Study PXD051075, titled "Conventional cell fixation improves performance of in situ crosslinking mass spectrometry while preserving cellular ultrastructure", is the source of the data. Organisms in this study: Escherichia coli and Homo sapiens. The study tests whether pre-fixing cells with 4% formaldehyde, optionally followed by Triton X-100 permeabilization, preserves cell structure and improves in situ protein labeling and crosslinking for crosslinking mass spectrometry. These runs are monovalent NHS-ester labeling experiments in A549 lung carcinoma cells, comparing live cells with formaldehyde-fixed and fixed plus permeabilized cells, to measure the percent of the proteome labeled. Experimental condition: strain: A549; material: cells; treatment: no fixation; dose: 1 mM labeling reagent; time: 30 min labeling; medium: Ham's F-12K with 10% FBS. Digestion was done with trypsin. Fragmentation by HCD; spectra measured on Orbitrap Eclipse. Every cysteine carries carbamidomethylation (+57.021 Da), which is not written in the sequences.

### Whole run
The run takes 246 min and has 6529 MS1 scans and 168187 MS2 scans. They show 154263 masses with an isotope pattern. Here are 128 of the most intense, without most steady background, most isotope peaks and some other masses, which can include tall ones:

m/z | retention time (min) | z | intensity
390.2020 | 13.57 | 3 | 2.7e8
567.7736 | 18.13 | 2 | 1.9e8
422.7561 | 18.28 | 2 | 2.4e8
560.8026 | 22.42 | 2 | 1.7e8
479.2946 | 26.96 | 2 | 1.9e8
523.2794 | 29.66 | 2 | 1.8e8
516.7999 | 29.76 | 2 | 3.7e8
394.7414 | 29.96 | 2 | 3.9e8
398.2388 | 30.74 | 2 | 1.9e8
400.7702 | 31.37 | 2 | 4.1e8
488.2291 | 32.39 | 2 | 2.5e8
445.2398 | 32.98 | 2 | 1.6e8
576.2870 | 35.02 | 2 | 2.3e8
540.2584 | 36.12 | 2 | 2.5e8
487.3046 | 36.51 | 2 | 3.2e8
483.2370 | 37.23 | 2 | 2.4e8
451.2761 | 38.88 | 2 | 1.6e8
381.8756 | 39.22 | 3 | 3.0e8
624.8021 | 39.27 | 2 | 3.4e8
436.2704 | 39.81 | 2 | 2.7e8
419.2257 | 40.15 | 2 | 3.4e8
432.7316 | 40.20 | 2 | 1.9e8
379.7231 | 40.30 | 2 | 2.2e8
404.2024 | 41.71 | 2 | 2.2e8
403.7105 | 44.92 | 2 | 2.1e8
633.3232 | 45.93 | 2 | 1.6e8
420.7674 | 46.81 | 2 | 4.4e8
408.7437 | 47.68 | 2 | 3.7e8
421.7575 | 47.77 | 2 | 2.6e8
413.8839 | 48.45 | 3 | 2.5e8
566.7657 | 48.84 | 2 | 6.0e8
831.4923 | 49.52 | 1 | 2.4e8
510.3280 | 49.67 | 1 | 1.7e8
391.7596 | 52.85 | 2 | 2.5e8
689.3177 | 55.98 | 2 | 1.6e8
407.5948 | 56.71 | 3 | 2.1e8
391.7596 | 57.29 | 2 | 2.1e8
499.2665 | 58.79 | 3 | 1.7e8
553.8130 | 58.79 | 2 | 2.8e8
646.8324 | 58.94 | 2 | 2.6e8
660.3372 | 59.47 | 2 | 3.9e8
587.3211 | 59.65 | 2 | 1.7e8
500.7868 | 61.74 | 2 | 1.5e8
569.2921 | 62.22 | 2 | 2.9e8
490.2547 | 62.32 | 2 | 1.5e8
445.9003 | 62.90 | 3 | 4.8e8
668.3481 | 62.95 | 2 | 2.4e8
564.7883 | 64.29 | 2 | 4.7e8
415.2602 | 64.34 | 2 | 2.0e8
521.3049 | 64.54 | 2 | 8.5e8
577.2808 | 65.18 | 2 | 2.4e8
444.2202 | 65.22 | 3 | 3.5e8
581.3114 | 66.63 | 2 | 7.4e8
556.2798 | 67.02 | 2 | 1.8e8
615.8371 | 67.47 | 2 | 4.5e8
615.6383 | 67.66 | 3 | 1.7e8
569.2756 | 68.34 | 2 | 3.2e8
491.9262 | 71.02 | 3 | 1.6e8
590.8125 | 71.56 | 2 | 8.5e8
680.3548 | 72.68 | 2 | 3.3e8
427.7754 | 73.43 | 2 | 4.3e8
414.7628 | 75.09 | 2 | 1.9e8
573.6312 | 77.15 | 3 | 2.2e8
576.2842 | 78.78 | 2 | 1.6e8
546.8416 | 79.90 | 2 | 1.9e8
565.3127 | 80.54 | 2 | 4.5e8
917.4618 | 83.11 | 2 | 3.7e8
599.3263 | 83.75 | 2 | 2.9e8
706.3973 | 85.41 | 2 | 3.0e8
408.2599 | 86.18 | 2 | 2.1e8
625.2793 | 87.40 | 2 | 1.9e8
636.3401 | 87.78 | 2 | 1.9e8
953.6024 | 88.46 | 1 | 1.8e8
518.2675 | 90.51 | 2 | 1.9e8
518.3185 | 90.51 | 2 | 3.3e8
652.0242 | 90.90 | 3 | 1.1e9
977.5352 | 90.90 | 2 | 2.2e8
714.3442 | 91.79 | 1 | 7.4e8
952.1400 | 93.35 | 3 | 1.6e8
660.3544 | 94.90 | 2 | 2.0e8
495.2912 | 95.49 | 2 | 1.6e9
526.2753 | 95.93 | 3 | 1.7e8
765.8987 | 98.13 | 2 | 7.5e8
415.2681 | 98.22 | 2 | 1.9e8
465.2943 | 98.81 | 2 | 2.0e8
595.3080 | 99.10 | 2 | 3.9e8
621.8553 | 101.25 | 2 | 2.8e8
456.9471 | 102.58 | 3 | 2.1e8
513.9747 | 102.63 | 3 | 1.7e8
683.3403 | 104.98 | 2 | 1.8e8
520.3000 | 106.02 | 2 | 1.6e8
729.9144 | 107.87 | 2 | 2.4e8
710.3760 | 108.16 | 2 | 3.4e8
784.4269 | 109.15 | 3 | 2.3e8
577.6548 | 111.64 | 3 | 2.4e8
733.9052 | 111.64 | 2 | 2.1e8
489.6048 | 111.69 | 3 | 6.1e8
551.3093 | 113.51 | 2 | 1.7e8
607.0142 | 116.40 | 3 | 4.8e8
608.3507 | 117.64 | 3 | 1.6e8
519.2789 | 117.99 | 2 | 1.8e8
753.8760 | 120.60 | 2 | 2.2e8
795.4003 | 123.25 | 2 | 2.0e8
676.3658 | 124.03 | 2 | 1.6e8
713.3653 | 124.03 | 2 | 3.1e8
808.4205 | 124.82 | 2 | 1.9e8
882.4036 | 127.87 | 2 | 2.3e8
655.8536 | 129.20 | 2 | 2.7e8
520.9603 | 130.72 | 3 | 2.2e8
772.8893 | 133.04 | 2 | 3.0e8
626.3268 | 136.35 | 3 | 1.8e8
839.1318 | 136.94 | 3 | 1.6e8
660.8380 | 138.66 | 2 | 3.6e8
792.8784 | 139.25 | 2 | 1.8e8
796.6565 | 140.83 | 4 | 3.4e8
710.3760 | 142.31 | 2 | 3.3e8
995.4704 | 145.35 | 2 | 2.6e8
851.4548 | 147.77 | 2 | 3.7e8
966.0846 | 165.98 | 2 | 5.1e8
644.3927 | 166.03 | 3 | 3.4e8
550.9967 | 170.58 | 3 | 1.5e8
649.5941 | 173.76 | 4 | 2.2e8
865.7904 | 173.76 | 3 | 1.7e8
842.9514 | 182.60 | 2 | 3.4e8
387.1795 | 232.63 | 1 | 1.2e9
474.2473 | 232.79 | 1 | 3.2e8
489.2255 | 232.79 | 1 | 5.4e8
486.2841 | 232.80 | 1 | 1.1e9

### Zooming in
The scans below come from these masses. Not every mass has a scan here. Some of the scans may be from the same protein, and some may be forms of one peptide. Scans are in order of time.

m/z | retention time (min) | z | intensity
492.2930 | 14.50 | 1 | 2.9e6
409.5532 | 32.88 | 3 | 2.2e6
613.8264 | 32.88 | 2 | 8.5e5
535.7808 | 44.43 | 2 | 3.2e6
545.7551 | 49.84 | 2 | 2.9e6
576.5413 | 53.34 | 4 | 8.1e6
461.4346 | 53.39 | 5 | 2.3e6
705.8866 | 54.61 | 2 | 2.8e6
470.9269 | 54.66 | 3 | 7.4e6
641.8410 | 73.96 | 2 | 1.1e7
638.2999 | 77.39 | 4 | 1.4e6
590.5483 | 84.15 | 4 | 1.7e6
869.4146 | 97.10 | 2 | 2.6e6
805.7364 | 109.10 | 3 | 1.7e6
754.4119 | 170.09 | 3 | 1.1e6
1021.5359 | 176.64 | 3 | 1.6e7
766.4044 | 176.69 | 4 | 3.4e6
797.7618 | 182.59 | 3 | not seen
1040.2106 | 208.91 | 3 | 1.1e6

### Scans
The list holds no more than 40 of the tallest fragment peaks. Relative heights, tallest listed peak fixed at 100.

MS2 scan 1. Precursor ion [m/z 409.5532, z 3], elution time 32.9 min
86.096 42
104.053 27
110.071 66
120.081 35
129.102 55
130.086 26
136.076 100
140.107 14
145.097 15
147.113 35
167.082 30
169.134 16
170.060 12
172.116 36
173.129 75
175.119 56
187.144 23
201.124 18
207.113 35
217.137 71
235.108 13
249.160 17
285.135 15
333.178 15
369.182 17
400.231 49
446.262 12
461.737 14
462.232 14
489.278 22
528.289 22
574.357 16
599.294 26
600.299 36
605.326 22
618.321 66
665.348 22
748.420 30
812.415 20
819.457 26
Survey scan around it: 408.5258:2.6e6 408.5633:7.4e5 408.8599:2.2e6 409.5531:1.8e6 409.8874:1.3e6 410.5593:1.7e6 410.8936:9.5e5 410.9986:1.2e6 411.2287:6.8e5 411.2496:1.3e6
Best hit: MIYASSKDAIK
Posterior probability: 99%
Source protein: Cofilin-1 (CFL1, P23528) (or a close relative)
Matched peaks:
86.096 42 immonium L/I
104.053 27 immonium M
110.071 66 n/a
120.081 35 n/a
129.102 55 y(1)-18
130.086 26 y(1)-17
136.076 100 immonium Y
140.107 14 n/a
145.097 15 n/a
147.113 35 y(1)
167.082 30 n/a
169.134 16 n/a
170.060 12 n/a
172.116 36 n/a
173.129 75 n/a
175.119 56 n/a
187.144 23 n/a
201.124 18 n/a
207.113 35 n/a
217.137 71 a(2)
235.108 13 n/a
249.160 17 n/a
285.135 15 n/a
333.178 15 n/a
369.182 17 n/a
400.231 49 n/a
446.262 12 y(4)
461.737 14 n/a
462.232 14 n/a
489.278 22 n/a
528.289 22 n/a
574.357 16 y(5)
599.294 26 n/a
600.299 36 n/a
605.326 22 n/a
618.321 66 n/a
665.348 22 n/a
748.420 30 y(7)
812.415 20 n/a
819.457 26 y(8)
Apparently also in the isolation window: ATIQFHQPQR (3+, m/z 409.22): y(1) 175.12, y(3) 400.23, y(4) 528.29, y(5) 665.35, y(6) 812.42

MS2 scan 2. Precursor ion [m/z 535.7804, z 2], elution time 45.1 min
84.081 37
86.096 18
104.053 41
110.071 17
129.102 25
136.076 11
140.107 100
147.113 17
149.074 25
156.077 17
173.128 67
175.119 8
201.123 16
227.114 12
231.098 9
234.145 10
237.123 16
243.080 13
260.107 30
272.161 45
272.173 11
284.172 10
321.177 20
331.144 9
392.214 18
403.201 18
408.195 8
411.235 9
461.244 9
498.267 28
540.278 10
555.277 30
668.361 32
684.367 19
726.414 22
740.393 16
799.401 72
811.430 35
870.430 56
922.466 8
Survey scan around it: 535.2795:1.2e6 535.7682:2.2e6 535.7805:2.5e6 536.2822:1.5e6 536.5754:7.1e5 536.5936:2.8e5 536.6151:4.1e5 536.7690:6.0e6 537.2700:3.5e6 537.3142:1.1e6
Best hit: SK(+56.03)MIYASSK
Posterior probability: 90%
Source protein: Cofilin-1 (CFL1, P23528) (or a close relative)
Matched peaks:
84.081 37 immonium K-17
86.096 18 immonium L/I
104.053 41 immonium M
110.071 17 n/a
129.102 25 y(1)-18
136.076 11 immonium Y
140.107 100 n/a
147.113 17 y(1)
149.074 25 n/a
156.077 17 n/a
173.128 67 n/a
175.119 8 n/a
201.123 16 n/a
227.114 12 n/a
231.098 9 n/a
234.145 10 y(2)
237.123 16 n/a
243.080 13 n/a
260.107 30 n/a
272.161 45 b(2)
272.173 11 n/a
284.172 10 n/a
321.177 20 y(3)
331.144 9 n/a
392.214 18 y(4)
403.201 18 b(3)
408.195 8 int(MIY)
411.235 9 n/a
461.244 9 n/a
498.267 28 n/a
540.278 10 n/a
555.277 30 y(5)
668.361 32 y(6)
684.367 19 n/a
726.414 22 n/a
740.393 16 n/a
799.401 72 y(7)
811.430 35 n/a
870.430 56 n/a
922.466 8 n/a

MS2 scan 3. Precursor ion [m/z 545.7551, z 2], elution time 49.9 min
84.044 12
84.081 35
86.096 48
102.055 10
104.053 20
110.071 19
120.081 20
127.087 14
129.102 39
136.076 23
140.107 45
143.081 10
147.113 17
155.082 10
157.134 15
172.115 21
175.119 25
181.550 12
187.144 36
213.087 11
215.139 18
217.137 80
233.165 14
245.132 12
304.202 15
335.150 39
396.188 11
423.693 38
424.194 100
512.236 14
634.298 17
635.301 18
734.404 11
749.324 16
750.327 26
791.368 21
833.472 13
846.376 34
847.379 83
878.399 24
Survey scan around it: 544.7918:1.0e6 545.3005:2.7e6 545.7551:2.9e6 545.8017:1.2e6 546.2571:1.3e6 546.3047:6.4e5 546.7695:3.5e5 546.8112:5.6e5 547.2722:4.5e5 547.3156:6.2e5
Best hit: MLPDK(+56.03)DCR
Posterior probability: 90%
Source protein: Cofilin-1 (CFL1, P23528)
Matched peaks:
84.044 12 n/a
84.081 35 n/a
86.096 48 immonium L/I
102.055 10 n/a
104.053 20 immonium M
110.071 19 n/a
120.081 20 n/a
127.087 14 n/a
129.102 39 n/a
136.076 23 n/a
140.107 45 n/a
143.081 10 n/a
147.113 17 n/a
155.082 10 n/a
157.134 15 n/a
172.115 21 n/a
175.119 25 y(1)
181.550 12 n/a
187.144 36 n/a
213.087 11 n/a
215.139 18 n/a
217.137 80 a(2)
233.165 14 n/a
245.132 12 b(2)
304.202 15 n/a
335.150 39 y(2)
396.188 11 n/a
423.693 38 y(6)^2
424.194 100 n/a
512.236 14 int(PDK(+56.03)D)
634.298 17 y(4)
635.301 18 n/a
734.404 11 n/a
749.324 16 y(5)
750.327 26 n/a
791.368 21 n/a
833.472 13 n/a
846.376 34 y(6)
847.379 83 n/a
878.399 24 n/a

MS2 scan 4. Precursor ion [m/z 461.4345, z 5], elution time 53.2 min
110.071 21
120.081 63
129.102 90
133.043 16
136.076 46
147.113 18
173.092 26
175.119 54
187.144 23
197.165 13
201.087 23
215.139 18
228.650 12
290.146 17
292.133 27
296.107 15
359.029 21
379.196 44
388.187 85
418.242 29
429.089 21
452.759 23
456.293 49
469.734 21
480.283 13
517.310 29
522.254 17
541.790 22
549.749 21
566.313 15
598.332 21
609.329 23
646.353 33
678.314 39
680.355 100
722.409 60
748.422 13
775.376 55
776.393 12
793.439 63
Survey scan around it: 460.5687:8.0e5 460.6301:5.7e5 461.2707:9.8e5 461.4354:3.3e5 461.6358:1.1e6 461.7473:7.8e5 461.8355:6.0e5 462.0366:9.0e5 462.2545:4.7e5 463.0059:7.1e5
Best hit: LTGIKHELQANCYEEVKDR
Posterior probability: 90%
Source protein: Cofilin-1 (CFL1, P23528)
Matched peaks:
110.071 21 immonium H
120.081 63 n/a
129.102 90 n/a
133.043 16 immonium C(cam)
136.076 46 immonium Y
147.113 18 n/a
173.092 26 n/a
175.119 54 y(1)
187.144 23 a(2)
197.165 13 n/a
201.087 23 n/a
215.139 18 b(2)
228.650 12 n/a
290.146 17 y(2)
292.133 27 n/a
296.107 15 n/a
359.029 21 n/a
379.196 44 y(6)-18^2
388.187 85 n/a
418.242 29 y(3)
429.089 21 n/a
452.759 23 n/a
456.293 49 n/a
469.734 21 y(7)^2
480.283 13 n/a
517.310 29 y(4)
522.254 17 n/a
541.790 22 n/a
549.749 21 y(8)^2
566.313 15 n/a
598.332 21 n/a
609.329 23 n/a
646.353 33 y(5)
678.314 39 n/a
680.355 100 n/a
722.409 60 n/a
748.422 13 n/a
775.376 55 n/a
776.393 12 n/a
793.439 63 n/a

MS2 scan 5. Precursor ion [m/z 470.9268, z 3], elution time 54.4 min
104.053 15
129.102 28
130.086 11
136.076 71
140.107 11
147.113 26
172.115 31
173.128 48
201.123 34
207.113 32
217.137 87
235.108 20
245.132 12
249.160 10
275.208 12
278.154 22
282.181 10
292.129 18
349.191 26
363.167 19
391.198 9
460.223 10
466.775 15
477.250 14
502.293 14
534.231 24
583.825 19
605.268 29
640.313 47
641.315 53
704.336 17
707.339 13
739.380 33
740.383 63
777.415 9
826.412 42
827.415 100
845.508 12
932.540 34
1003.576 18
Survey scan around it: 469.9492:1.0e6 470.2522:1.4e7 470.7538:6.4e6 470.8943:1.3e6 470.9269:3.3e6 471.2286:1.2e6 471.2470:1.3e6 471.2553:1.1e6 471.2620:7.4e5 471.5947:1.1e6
Compared with scan 1, the neutral mass is about 184.12 Da heavier. Shared peaks include scan 1's y(1). Shifted by that mass: that scan's y(7) to 932.54 (y(8) here), y(8) to 1003.58 (y(9) here).
Best hit: MIYASSK(+56.03)DAIKK
Posterior probability: 80%
Source protein: Cofilin-1 (CFL1, P23528) (or a close relative), if the peptide is right
Matched peaks:
104.053 15 immonium M
129.102 28 y(1)-18
130.086 11 y(1)-17
136.076 71 immonium Y
140.107 11 n/a
147.113 26 y(1)
172.115 31 n/a
173.128 48 n/a
201.123 34 n/a
207.113 32 n/a
217.137 87 a(2)
235.108 20 n/a
245.132 12 b(2)
249.160 10 n/a
275.208 12 y(2)
278.154 22 n/a
282.181 10 n/a
292.129 18 n/a
349.191 26 n/a
363.167 19 n/a
391.198 9 n/a
460.223 10 n/a
466.775 15 y(8)^2
477.250 14 n/a
502.293 14 y(9)^2
534.231 24 n/a
583.825 19 y(10)^2
605.268 29 n/a
640.313 47 n/a
641.315 53 n/a
704.336 17 n/a
707.339 13 n/a
739.380 33 n/a
740.383 63 n/a
777.415 9 n/a
826.412 42 n/a
827.415 100 n/a
845.508 12 y(7)
932.540 34 y(8)
1003.576 18 y(9)

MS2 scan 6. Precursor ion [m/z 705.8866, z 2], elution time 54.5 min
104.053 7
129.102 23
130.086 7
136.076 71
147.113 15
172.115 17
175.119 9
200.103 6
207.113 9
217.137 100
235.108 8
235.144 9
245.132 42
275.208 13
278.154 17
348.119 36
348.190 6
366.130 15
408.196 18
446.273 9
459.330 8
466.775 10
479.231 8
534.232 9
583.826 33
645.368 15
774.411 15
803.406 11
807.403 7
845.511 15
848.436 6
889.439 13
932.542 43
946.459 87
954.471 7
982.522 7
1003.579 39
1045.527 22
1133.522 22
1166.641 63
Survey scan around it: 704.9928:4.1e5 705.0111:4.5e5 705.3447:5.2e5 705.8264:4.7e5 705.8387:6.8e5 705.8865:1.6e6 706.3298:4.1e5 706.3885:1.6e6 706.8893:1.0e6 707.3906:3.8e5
Against scan 1, this peptide measures about 184.12 Da heavier. Shared peaks include that scan's y(1). Shifted by that mass: that scan's y(7) to 932.54 (y(8) here), y(8) to 1003.58 (y(9) here).
Best hit: MIYASSK(+56.03)DAIKK
Posterior probability: 85%
Source protein: Cofilin-1 (CFL1, P23528) (or a close relative)
Matched peaks:
104.053 7 immonium M
129.102 23 y(1)-18
130.086 7 y(1)-17
136.076 71 immonium Y
147.113 15 y(1)
172.115 17 n/a
175.119 9 n/a
200.103 6 n/a
207.113 9 int(YA-28)
217.137 100 a(2)
235.108 8 int(YA)
235.144 9 n/a
245.132 42 b(2)
275.208 13 y(2)
278.154 17 n/a
348.119 36 n/a
348.190 6 int(IYA)
366.130 15 n/a
408.196 18 b(3)
446.273 9 n/a
459.330 8 y(4)
466.775 10 y(8)^2
479.231 8 b(4)
534.232 9 n/a
583.826 33 y(10)^2
645.368 15 n/a
774.411 15 n/a
803.406 11 n/a
807.403 7 n/a
845.511 15 y(7)
848.436 6 n/a
889.439 13 n/a
932.542 43 y(8)
946.459 87 n/a
954.471 7 n/a
982.522 7 n/a
1003.579 39 y(9)
1045.527 22 n/a
1133.522 22 n/a
1166.641 63 y(10)

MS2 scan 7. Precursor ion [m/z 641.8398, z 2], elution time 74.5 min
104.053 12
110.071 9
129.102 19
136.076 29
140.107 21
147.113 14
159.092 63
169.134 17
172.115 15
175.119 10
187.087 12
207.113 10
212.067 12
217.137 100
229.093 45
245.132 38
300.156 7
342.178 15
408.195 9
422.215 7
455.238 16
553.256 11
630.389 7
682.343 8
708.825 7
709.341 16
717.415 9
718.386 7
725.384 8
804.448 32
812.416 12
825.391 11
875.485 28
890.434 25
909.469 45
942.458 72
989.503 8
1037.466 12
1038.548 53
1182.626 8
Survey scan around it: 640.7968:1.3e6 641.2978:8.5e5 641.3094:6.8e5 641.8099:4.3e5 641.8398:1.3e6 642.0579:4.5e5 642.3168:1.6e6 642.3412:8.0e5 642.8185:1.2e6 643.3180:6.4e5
Against scan 1, this peptide measures about 56.03 Da heavier. Recurring here: scan 1's y(1). Moved by the same mass: scan 1's y(5) to 630.39, y(7) to 804.45, y(8) to 875.49.
Best hit: MIYASSK(+56.03)DAIK
Posterior probability: 90%
Source protein: Cofilin-1 (CFL1, P23528) (or a close relative)
Matched peaks:
104.053 12 immonium M
110.071 9 n/a
129.102 19 y(1)-18
136.076 29 immonium Y
140.107 21 n/a
147.113 14 y(1)
159.092 63 n/a
169.134 17 n/a
172.115 15 n/a
175.119 10 n/a
187.087 12 n/a
207.113 10 n/a
212.067 12 n/a
217.137 100 a(2)
229.093 45 n/a
245.132 38 b(2)
300.156 7 int(DAI)
342.178 15 n/a
408.195 9 b(3)
422.215 7 n/a
455.238 16 n/a
553.256 11 n/a
630.389 7 y(5)
682.343 8 n/a
708.825 7 n/a
709.341 16 n/a
717.415 9 y(6)
718.386 7 n/a
725.384 8 n/a
804.448 32 y(7)
812.416 12 n/a
825.391 11 n/a
875.485 28 y(8)
890.434 25 n/a
909.469 45 n/a
942.458 72 n/a
989.503 8 n/a
1037.466 12 n/a
1038.548 53 y(9)
1182.626 8 n/a

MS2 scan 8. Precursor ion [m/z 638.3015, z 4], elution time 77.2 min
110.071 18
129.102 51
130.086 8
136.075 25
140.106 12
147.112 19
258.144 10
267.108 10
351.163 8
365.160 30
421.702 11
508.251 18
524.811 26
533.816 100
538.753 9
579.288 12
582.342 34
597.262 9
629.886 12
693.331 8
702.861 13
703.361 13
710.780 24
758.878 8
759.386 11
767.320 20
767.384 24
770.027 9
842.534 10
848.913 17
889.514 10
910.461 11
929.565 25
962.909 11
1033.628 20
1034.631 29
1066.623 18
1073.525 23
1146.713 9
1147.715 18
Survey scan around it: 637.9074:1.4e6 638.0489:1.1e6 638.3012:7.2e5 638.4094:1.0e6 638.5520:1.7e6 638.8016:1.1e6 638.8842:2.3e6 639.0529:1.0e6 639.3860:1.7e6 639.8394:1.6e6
Best hit: HELQANCYEEVK(+56.03)DRCTLAEK isolated at M+1
Posterior probability: 40%
Source protein: Cofilin-1 (CFL1, P23528), if the peptide is right
Matched peaks:
110.071 18 immonium H
129.102 51 y(1)-18
130.086 8 y(1)-17
136.075 25 immonium Y
140.106 12 n/a
147.112 19 y(1)
258.144 10 y(2)-18
267.108 10 b(2)
351.163 8 n/a
365.160 30 n/a
421.702 11 n/a
508.251 18 b(4)
524.811 26 n/a
533.816 100 n/a
538.753 9 n/a
579.288 12 b(5)
582.342 34 n/a
597.262 9 n/a
629.886 12 n/a
693.331 8 b(6)
702.861 13 y(11)^2
703.361 13 y(11)^2 M+1
710.780 24 n/a
758.878 8 n/a
759.386 11 n/a
767.320 20 n/a
767.384 24 y(12)^2
770.027 9 n/a
842.534 10 n/a
848.913 17 y(13)^2
889.514 10 n/a
910.461 11 n/a
929.565 25 n/a
962.909 11 n/a
1033.628 20 n/a
1034.631 29 n/a
1066.623 18 n/a
1073.525 23 n/a
1146.713 9 n/a
1147.715 18 n/a

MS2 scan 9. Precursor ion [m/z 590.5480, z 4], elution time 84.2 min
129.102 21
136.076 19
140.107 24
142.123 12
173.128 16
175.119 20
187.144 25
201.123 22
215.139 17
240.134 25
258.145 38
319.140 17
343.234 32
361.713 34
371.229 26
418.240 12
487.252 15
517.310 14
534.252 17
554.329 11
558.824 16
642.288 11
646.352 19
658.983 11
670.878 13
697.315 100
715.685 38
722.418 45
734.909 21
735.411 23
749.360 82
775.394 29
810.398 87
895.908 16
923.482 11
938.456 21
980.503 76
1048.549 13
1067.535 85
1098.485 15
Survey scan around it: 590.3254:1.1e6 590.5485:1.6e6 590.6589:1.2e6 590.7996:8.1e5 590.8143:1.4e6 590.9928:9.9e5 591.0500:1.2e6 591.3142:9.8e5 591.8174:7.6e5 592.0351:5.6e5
Relative to scan 4, this peptide measures about 56.03 Da heavier. Recurring here: scan 4's b(2), y(1), y(3), y(4) and y(5).
Best hit: LTGIK(+56.03)HELQANCYEEVKDR
Posterior probability: 85%
Source protein: Cofilin-1 (CFL1, P23528)
Matched peaks:
129.102 21 n/a
136.076 19 immonium Y
140.107 24 n/a
142.123 12 n/a
173.128 16 n/a
175.119 20 y(1)
187.144 25 a(2)
201.123 22 n/a
215.139 17 b(2)
240.134 25 n/a
258.145 38 n/a
319.140 17 n/a
343.234 32 n/a
361.713 34 n/a
371.229 26 n/a
418.240 12 y(3)
487.252 15 n/a
517.310 14 y(4)
534.252 17 n/a
554.329 11 n/a
558.824 16 n/a
642.288 11 y(10)^2
646.352 19 y(5)
658.983 11 y(15)^3
670.878 13 n/a
697.315 100 y(11)-18^2
715.685 38 y(17)^3
722.418 45 n/a
734.909 21 n/a
735.411 23 n/a
749.360 82 y(18)^3
775.394 29 y(6)
810.398 87 n/a
895.908 16 y(14)^2
923.482 11 n/a
938.456 21 y(7)
980.503 76 n/a
1048.549 13 n/a
1067.535 85 n/a
1098.485 15 y(8)

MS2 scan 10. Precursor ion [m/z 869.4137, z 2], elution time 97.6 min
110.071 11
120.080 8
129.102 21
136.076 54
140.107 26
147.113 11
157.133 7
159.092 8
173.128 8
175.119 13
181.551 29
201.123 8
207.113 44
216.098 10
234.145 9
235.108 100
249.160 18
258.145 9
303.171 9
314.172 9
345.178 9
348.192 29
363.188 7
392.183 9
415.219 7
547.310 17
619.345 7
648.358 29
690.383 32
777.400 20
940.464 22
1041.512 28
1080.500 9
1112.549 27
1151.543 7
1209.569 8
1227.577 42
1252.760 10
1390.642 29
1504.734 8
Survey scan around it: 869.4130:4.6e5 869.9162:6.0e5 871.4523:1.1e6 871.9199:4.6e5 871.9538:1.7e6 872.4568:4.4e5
Best hit: YALYDATYETK(+56.03)ESK
Posterior probability: 90%
Source protein: Cofilin-1 (CFL1, P23528) (or a close relative)
Matched peaks:
110.071 11 n/a
120.080 8 n/a
129.102 21 y(1)-18
136.076 54 immonium Y
140.107 26 n/a
147.113 11 y(1)
157.133 7 n/a
159.092 8 n/a
173.128 8 n/a
175.119 13 n/a
181.551 29 n/a
201.123 8 n/a
207.113 44 a(2)
216.098 10 n/a
234.145 9 y(2)
235.108 100 b(2)
249.160 18 n/a
258.145 9 n/a
303.171 9 n/a
314.172 9 int(K(+56.03)E)
345.178 9 y(3)-18
348.192 29 b(3)
363.188 7 y(3)
392.183 9 int(LYD)
415.219 7 int(ETK(+56.03))
547.310 17 y(4)
619.345 7 n/a
648.358 29 y(5)
690.383 32 n/a
777.400 20 y(6)
940.464 22 y(7)
1041.512 28 y(8)
1080.500 9 n/a
1112.549 27 y(9)
1151.543 7 n/a
1209.569 8 y(10)-18
1227.577 42 y(10)
1252.760 10 n/a
1390.642 29 y(11)
1504.734 8 n/a

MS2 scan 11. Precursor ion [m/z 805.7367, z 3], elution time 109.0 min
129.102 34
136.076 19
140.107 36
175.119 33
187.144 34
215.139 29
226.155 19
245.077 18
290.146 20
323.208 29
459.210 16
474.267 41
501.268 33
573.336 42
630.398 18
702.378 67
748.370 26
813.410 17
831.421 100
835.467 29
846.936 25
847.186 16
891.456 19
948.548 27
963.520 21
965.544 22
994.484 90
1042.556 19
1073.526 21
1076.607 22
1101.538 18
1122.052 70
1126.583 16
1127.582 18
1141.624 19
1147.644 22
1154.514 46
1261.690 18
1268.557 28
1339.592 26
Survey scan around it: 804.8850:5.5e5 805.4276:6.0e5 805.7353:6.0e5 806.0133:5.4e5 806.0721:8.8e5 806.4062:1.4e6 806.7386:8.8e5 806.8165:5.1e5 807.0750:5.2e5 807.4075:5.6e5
Against scan 9, this peptide measures about 56.03 Da heavier. The peaks in common include scan 9's b(2) and y(1). Shifted by that mass: that scan's y(3) to 474.27, y(4) to 573.34, y(5) to 702.38, y(6) to 831.42, y(7) to 994.48.
Best hit: LTGIK(+56.03)HELQANCYEEVK(+56.03)DR
Posterior probability: 90%
Source protein: Cofilin-1 (CFL1, P23528)
Matched peaks:
129.102 34 n/a
136.076 19 immonium Y
140.107 36 n/a
175.119 33 y(1)
187.144 34 a(2)
215.139 29 b(2)
226.155 19 n/a
245.077 18 n/a
290.146 20 y(2)
323.208 29 n/a
459.210 16 n/a
474.267 41 y(3)
501.268 33 n/a
573.336 42 y(4)
630.398 18 n/a
702.378 67 y(5)
748.370 26 n/a
813.410 17 y(6)-18
831.421 100 y(6)
835.467 29 b(7)
846.936 25 n/a
847.186 16 n/a
891.456 19 n/a
948.548 27 b(8)
963.520 21 n/a
965.544 22 n/a
994.484 90 y(7)
1042.556 19 n/a
1073.526 21 n/a
1076.607 22 b(9)
1101.538 18 n/a
1122.052 70 n/a
1126.583 16 n/a
1127.582 18 n/a
1141.624 19 n/a
1147.644 22 b(10)
1154.514 46 y(8)
1261.690 18 b(11)
1268.557 28 y(9)
1339.592 26 y(10)

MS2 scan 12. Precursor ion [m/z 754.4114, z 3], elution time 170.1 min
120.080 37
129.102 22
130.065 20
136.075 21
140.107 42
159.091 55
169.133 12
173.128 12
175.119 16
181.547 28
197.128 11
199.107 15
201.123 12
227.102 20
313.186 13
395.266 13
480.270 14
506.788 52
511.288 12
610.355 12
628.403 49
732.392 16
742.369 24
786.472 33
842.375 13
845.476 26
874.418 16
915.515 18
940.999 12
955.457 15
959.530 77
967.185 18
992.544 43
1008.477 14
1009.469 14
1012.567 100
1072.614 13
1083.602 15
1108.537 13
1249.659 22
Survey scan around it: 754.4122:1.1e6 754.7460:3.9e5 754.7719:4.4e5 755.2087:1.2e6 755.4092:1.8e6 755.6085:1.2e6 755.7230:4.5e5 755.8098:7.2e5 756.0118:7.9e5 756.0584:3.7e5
Best hit: KEDLVFIFWAPESAPLK(+56.03)SK
Posterior probability: 35%
Also possible: KEDLVFIFWAPESAPLKSK(+56.03) - 5%
Source protein: Cofilin-1 (CFL1, P23528) (or a close relative), if the peptide is right
Matched peaks under the best match:
120.080 37 immonium F
129.102 22 y(1)-18
130.065 20 n/a
136.075 21 n/a
140.107 42 n/a
159.091 55 immonium W
169.133 12 n/a
173.128 12 n/a
175.119 16 n/a
181.547 28 n/a
197.128 11 n/a
199.107 15 int(PE-28)
201.123 12 y(3)-17^2
227.102 20 int(PE)
313.186 13 n/a
395.266 13 int(PLK(+56.03))
480.270 14 n/a
506.788 52 y(9)^2
511.288 12 n/a
610.355 12 n/a
628.403 49 y(5)
732.392 16 b(6)
742.369 24 n/a
786.472 33 y(7)
842.375 13 n/a
845.476 26 b(7)
874.418 16 n/a
915.515 18 y(8)
940.999 12 n/a
955.457 15 n/a
959.530 77 n/a
967.185 18 n/a
992.544 43 b(8)
1008.477 14 n/a
1009.469 14 n/a
1012.567 100 y(9)
1072.614 13 n/a
1083.602 15 y(10)
1108.537 13 n/a
1249.659 22 b(10)

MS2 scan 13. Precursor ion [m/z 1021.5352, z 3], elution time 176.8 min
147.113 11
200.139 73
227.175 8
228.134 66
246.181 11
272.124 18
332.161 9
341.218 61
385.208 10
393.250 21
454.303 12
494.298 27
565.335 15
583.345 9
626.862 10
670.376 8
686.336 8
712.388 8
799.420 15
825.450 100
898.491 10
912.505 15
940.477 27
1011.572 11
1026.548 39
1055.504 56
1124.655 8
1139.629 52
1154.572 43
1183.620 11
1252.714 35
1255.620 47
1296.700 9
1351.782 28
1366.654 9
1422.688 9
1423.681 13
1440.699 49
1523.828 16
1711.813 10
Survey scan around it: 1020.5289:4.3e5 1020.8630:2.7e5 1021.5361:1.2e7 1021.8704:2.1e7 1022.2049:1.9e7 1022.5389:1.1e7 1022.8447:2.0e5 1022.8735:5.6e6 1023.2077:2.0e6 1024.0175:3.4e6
Best hit: NIILEEGKEILVGDVGQTVDDPYATFVK
Posterior probability: 99%
Source protein: Cofilin-1 (CFL1, P23528)
Matched peaks:
147.113 11 y(1)
200.139 73 a(2)
227.175 8 int(II)
228.134 66 b(2)
246.181 11 y(2)
272.124 18 int(VGD)
332.161 9 int(PYA)
341.218 61 b(3)
385.208 10 int(LVGD)
393.250 21 y(3)
454.303 12 b(4)
494.298 27 y(4)
565.335 15 y(5)
583.345 9 b(5)
626.862 10 b(11)^2
670.376 8 n/a
686.336 8 n/a
712.388 8 b(6)
799.420 15 n/a
825.450 100 y(7)
898.491 10 n/a
912.505 15 n/a
940.477 27 y(8)
1011.572 11 n/a
1026.548 39 b(9)
1055.504 56 y(9)
1124.655 8 n/a
1139.629 52 b(10)
1154.572 43 y(10)
1183.620 11 n/a
1252.714 35 b(11)
1255.620 47 y(11)
1296.700 9 n/a
1351.782 28 b(12)
1366.654 9 y(12)-17
1422.688 9 y(13)-18
1423.681 13 y(13)-17
1440.699 49 y(13)
1523.828 16 b(14)
1711.813 10 y(16)

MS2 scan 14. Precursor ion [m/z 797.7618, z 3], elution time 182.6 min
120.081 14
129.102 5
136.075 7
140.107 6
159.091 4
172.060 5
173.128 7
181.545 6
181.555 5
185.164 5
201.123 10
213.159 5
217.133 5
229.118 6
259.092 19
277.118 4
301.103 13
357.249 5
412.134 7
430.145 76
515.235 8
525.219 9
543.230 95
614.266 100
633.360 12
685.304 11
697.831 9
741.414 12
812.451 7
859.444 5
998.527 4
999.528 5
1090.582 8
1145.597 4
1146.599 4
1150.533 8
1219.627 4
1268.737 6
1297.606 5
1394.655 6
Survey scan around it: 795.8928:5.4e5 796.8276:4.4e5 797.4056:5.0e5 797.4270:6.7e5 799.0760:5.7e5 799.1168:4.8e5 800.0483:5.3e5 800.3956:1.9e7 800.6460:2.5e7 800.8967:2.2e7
Best hit: ESKK(+56.03)EDLVFIFWAPESAPLK isolated at M+1
Posterior probability: 20%
Also possible: ESK(+56.03)KEDLVFIFWAPESAPLK isolated at M+1 - 20%
Source protein: Cofilin-1 (CFL1, P23528) (or a close relative), if the peptide is right
Matched peaks under the best match:
120.081 14 immonium F
129.102 5 y(1)-18
136.075 7 n/a
140.107 6 n/a
159.091 4 immonium W
172.060 5 n/a
173.128 7 n/a
181.545 6 n/a
181.555 5 n/a
185.164 5 n/a
201.123 10 n/a
213.159 5 n/a
217.133 5 n/a
229.118 6 n/a
259.092 19 n/a
277.118 4 n/a
301.103 13 n/a
357.249 5 y(3)
412.134 7 n/a
430.145 76 n/a
515.235 8 n/a
525.219 9 n/a
543.230 95 n/a
614.266 100 n/a
633.360 12 n/a
685.304 11 n/a
697.831 9 n/a
741.414 12 y(7)
812.451 7 y(8)
859.444 5 n/a
998.527 4 y(9)
999.528 5 y(9) M+1
1090.582 8 n/a
1145.597 4 y(10)
1146.599 4 y(10) M+1
1150.533 8 n/a
1219.627 4 n/a
1268.737 6 n/a
1297.606 5 n/a
1394.655 6 n/a

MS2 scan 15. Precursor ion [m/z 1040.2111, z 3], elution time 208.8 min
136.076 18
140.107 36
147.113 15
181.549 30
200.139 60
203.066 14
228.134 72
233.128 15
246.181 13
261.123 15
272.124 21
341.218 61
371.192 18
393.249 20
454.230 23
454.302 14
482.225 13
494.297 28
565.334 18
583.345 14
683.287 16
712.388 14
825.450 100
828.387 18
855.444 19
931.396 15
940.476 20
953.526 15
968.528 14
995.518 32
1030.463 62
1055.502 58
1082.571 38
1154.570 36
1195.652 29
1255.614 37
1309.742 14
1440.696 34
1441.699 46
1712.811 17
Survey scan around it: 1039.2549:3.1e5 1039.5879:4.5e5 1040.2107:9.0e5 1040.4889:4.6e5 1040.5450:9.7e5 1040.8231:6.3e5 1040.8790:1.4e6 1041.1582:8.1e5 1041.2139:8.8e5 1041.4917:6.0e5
Against scan 13, this peptide measures about 56.03 Da heavier. Recurring here: scan 13's y(4), y(5), y(7), y(8), y(9), y(10), y(11) and y(13). Shifted by that mass: scan 13's b(9) to 1082.57, b(10) to 1195.65.
Best hit: NIILEEGK(+56.03)EILVGDVGQTVDDPYATFVK
Posterior probability: 90%
Source protein: Cofilin-1 (CFL1, P23528)
Matched peaks:
136.076 18 immonium Y
140.107 36 n/a
147.113 15 y(1)
181.549 30 n/a
200.139 60 a(2)
203.066 14 n/a
228.134 72 b(2)
233.128 15 int(PY-28)
246.181 13 y(2)
261.123 15 int(PY)
272.124 21 int(VGD)
341.218 61 b(3)
371.192 18 int(EGK(+56.03))
393.249 20 y(3)
454.230 23 n/a
454.302 14 b(4)
482.225 13 n/a
494.297 28 y(4)
565.334 18 y(5)
583.345 14 b(5)
683.287 16 n/a
712.388 14 b(6)
825.450 100 y(7)
828.387 18 n/a
855.444 19 n/a
931.396 15 n/a
940.476 20 y(8)
953.526 15 b(8)
968.528 14 n/a
995.518 32 n/a
1030.463 62 n/a
1055.502 58 y(9)
1082.571 38 b(9)
1154.570 36 y(10)
1195.652 29 b(10)
1255.614 37 y(11)
1309.742 14 n/a
1440.696 34 y(13)
1441.699 46 y(13) M+1
1712.811 17 n/a

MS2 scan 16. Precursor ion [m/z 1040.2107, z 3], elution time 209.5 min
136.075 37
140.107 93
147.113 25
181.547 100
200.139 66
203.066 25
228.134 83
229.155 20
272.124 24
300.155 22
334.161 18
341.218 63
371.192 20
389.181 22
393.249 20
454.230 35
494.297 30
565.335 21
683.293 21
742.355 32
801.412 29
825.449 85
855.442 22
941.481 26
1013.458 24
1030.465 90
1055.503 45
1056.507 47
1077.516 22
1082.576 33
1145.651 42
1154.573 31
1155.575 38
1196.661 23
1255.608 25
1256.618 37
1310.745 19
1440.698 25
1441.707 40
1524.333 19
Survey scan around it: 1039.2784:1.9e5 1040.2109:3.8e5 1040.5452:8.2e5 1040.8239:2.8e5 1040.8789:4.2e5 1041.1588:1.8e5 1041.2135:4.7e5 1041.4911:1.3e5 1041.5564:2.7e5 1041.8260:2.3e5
Best hit: NIILEEGK(+56.03)EILVGDVGQTVDDPYATFVK
Posterior probability: 40%
Source protein: Cofilin-1 (CFL1, P23528), if the peptide is right
Matched peaks:
136.075 37 immonium Y
140.107 93 n/a
147.113 25 y(1)
181.547 100 n/a
200.139 66 a(2)
203.066 25 n/a
228.134 83 b(2)
229.155 20 y(2)-17
272.124 24 int(VGD)
300.155 22 n/a
334.161 18 n/a
341.218 63 b(3)
371.192 20 int(EGK(+56.03))
389.181 22 n/a
393.249 20 y(3)
454.230 35 n/a
494.297 30 y(4)
565.335 21 y(5)
683.293 21 n/a
742.355 32 n/a
801.412 29 n/a
825.449 85 y(7)
855.442 22 n/a
941.481 26 n/a
1013.458 24 n/a
1030.465 90 n/a
1055.503 45 y(9)
1056.507 47 y(9) M+1
1077.516 22 n/a
1082.576 33 b(9)
1145.651 42 n/a
1154.573 31 y(10)
1155.575 38 y(10) M+1
1196.661 23 n/a
1255.608 25 y(11)
1256.618 37 y(11) M+1
1310.745 19 n/a
1440.698 25 y(13)
1441.707 40 y(13) M+1
1524.333 19 n/a

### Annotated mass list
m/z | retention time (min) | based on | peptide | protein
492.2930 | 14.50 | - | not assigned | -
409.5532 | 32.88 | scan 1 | MIYASSKDAIK | CFL1 (or a close relative)
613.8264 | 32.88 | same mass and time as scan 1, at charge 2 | MIYASSKDAIK | CFL1 (or a close relative)
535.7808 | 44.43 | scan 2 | SK(+56.03)MIYASSK | CFL1 (or a close relative)
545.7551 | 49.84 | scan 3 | MLPDK(+56.03)DCR | CFL1
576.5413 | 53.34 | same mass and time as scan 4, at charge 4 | LTGIKHELQANCYEEVKDR | CFL1
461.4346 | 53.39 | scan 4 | LTGIKHELQANCYEEVKDR | CFL1
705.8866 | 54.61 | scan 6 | MIYASSK(+56.03)DAIKK | CFL1 (or a close relative)
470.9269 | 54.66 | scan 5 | MIYASSK(+56.03)DAIKK (uncertain) | CFL1 (or a close relative), if the peptide is right
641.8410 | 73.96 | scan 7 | MIYASSK(+56.03)DAIK | CFL1 (or a close relative)
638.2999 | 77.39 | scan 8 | HELQANCYEEVK(+56.03)DRCTLAEK isolated at M+1 (only a guess) | CFL1, if the peptide is right
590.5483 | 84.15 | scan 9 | LTGIK(+56.03)HELQANCYEEVKDR | CFL1
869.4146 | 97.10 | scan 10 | YALYDATYETK(+56.03)ESK | CFL1 (or a close relative)
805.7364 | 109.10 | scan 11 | LTGIK(+56.03)HELQANCYEEVK(+56.03)DR | CFL1
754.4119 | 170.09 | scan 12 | KEDLVFIFWAPESAPLK(+56.03)SK (only a guess) | CFL1 (or a close relative), if the peptide is right
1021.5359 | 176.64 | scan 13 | NIILEEGKEILVGDVGQTVDDPYATFVK | CFL1
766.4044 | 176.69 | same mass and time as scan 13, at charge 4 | NIILEEGKEILVGDVGQTVDDPYATFVK | CFL1
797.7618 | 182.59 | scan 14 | ESKK(+56.03)EDLVFIFWAPESAPLK isolated at M+1 (only a guess) | CFL1 (or a close relative), if the peptide is right
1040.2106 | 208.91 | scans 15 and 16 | NIILEEGK(+56.03)EILVGDVGQTVDDPYATFVK | CFL1

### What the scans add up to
- Scans 1, 2, 3, 4, 6, 7, 9, 10, 11, 13 and 15: 7 peptides of Cofilin-1 (CFL1, P23528). These scans cover residues 46-95, 113-126 and 128-146 of its 166 residues. 4 of the peptides could also come from a close relative. Scans 5, 8, 12, 14 and 16 may belong here too.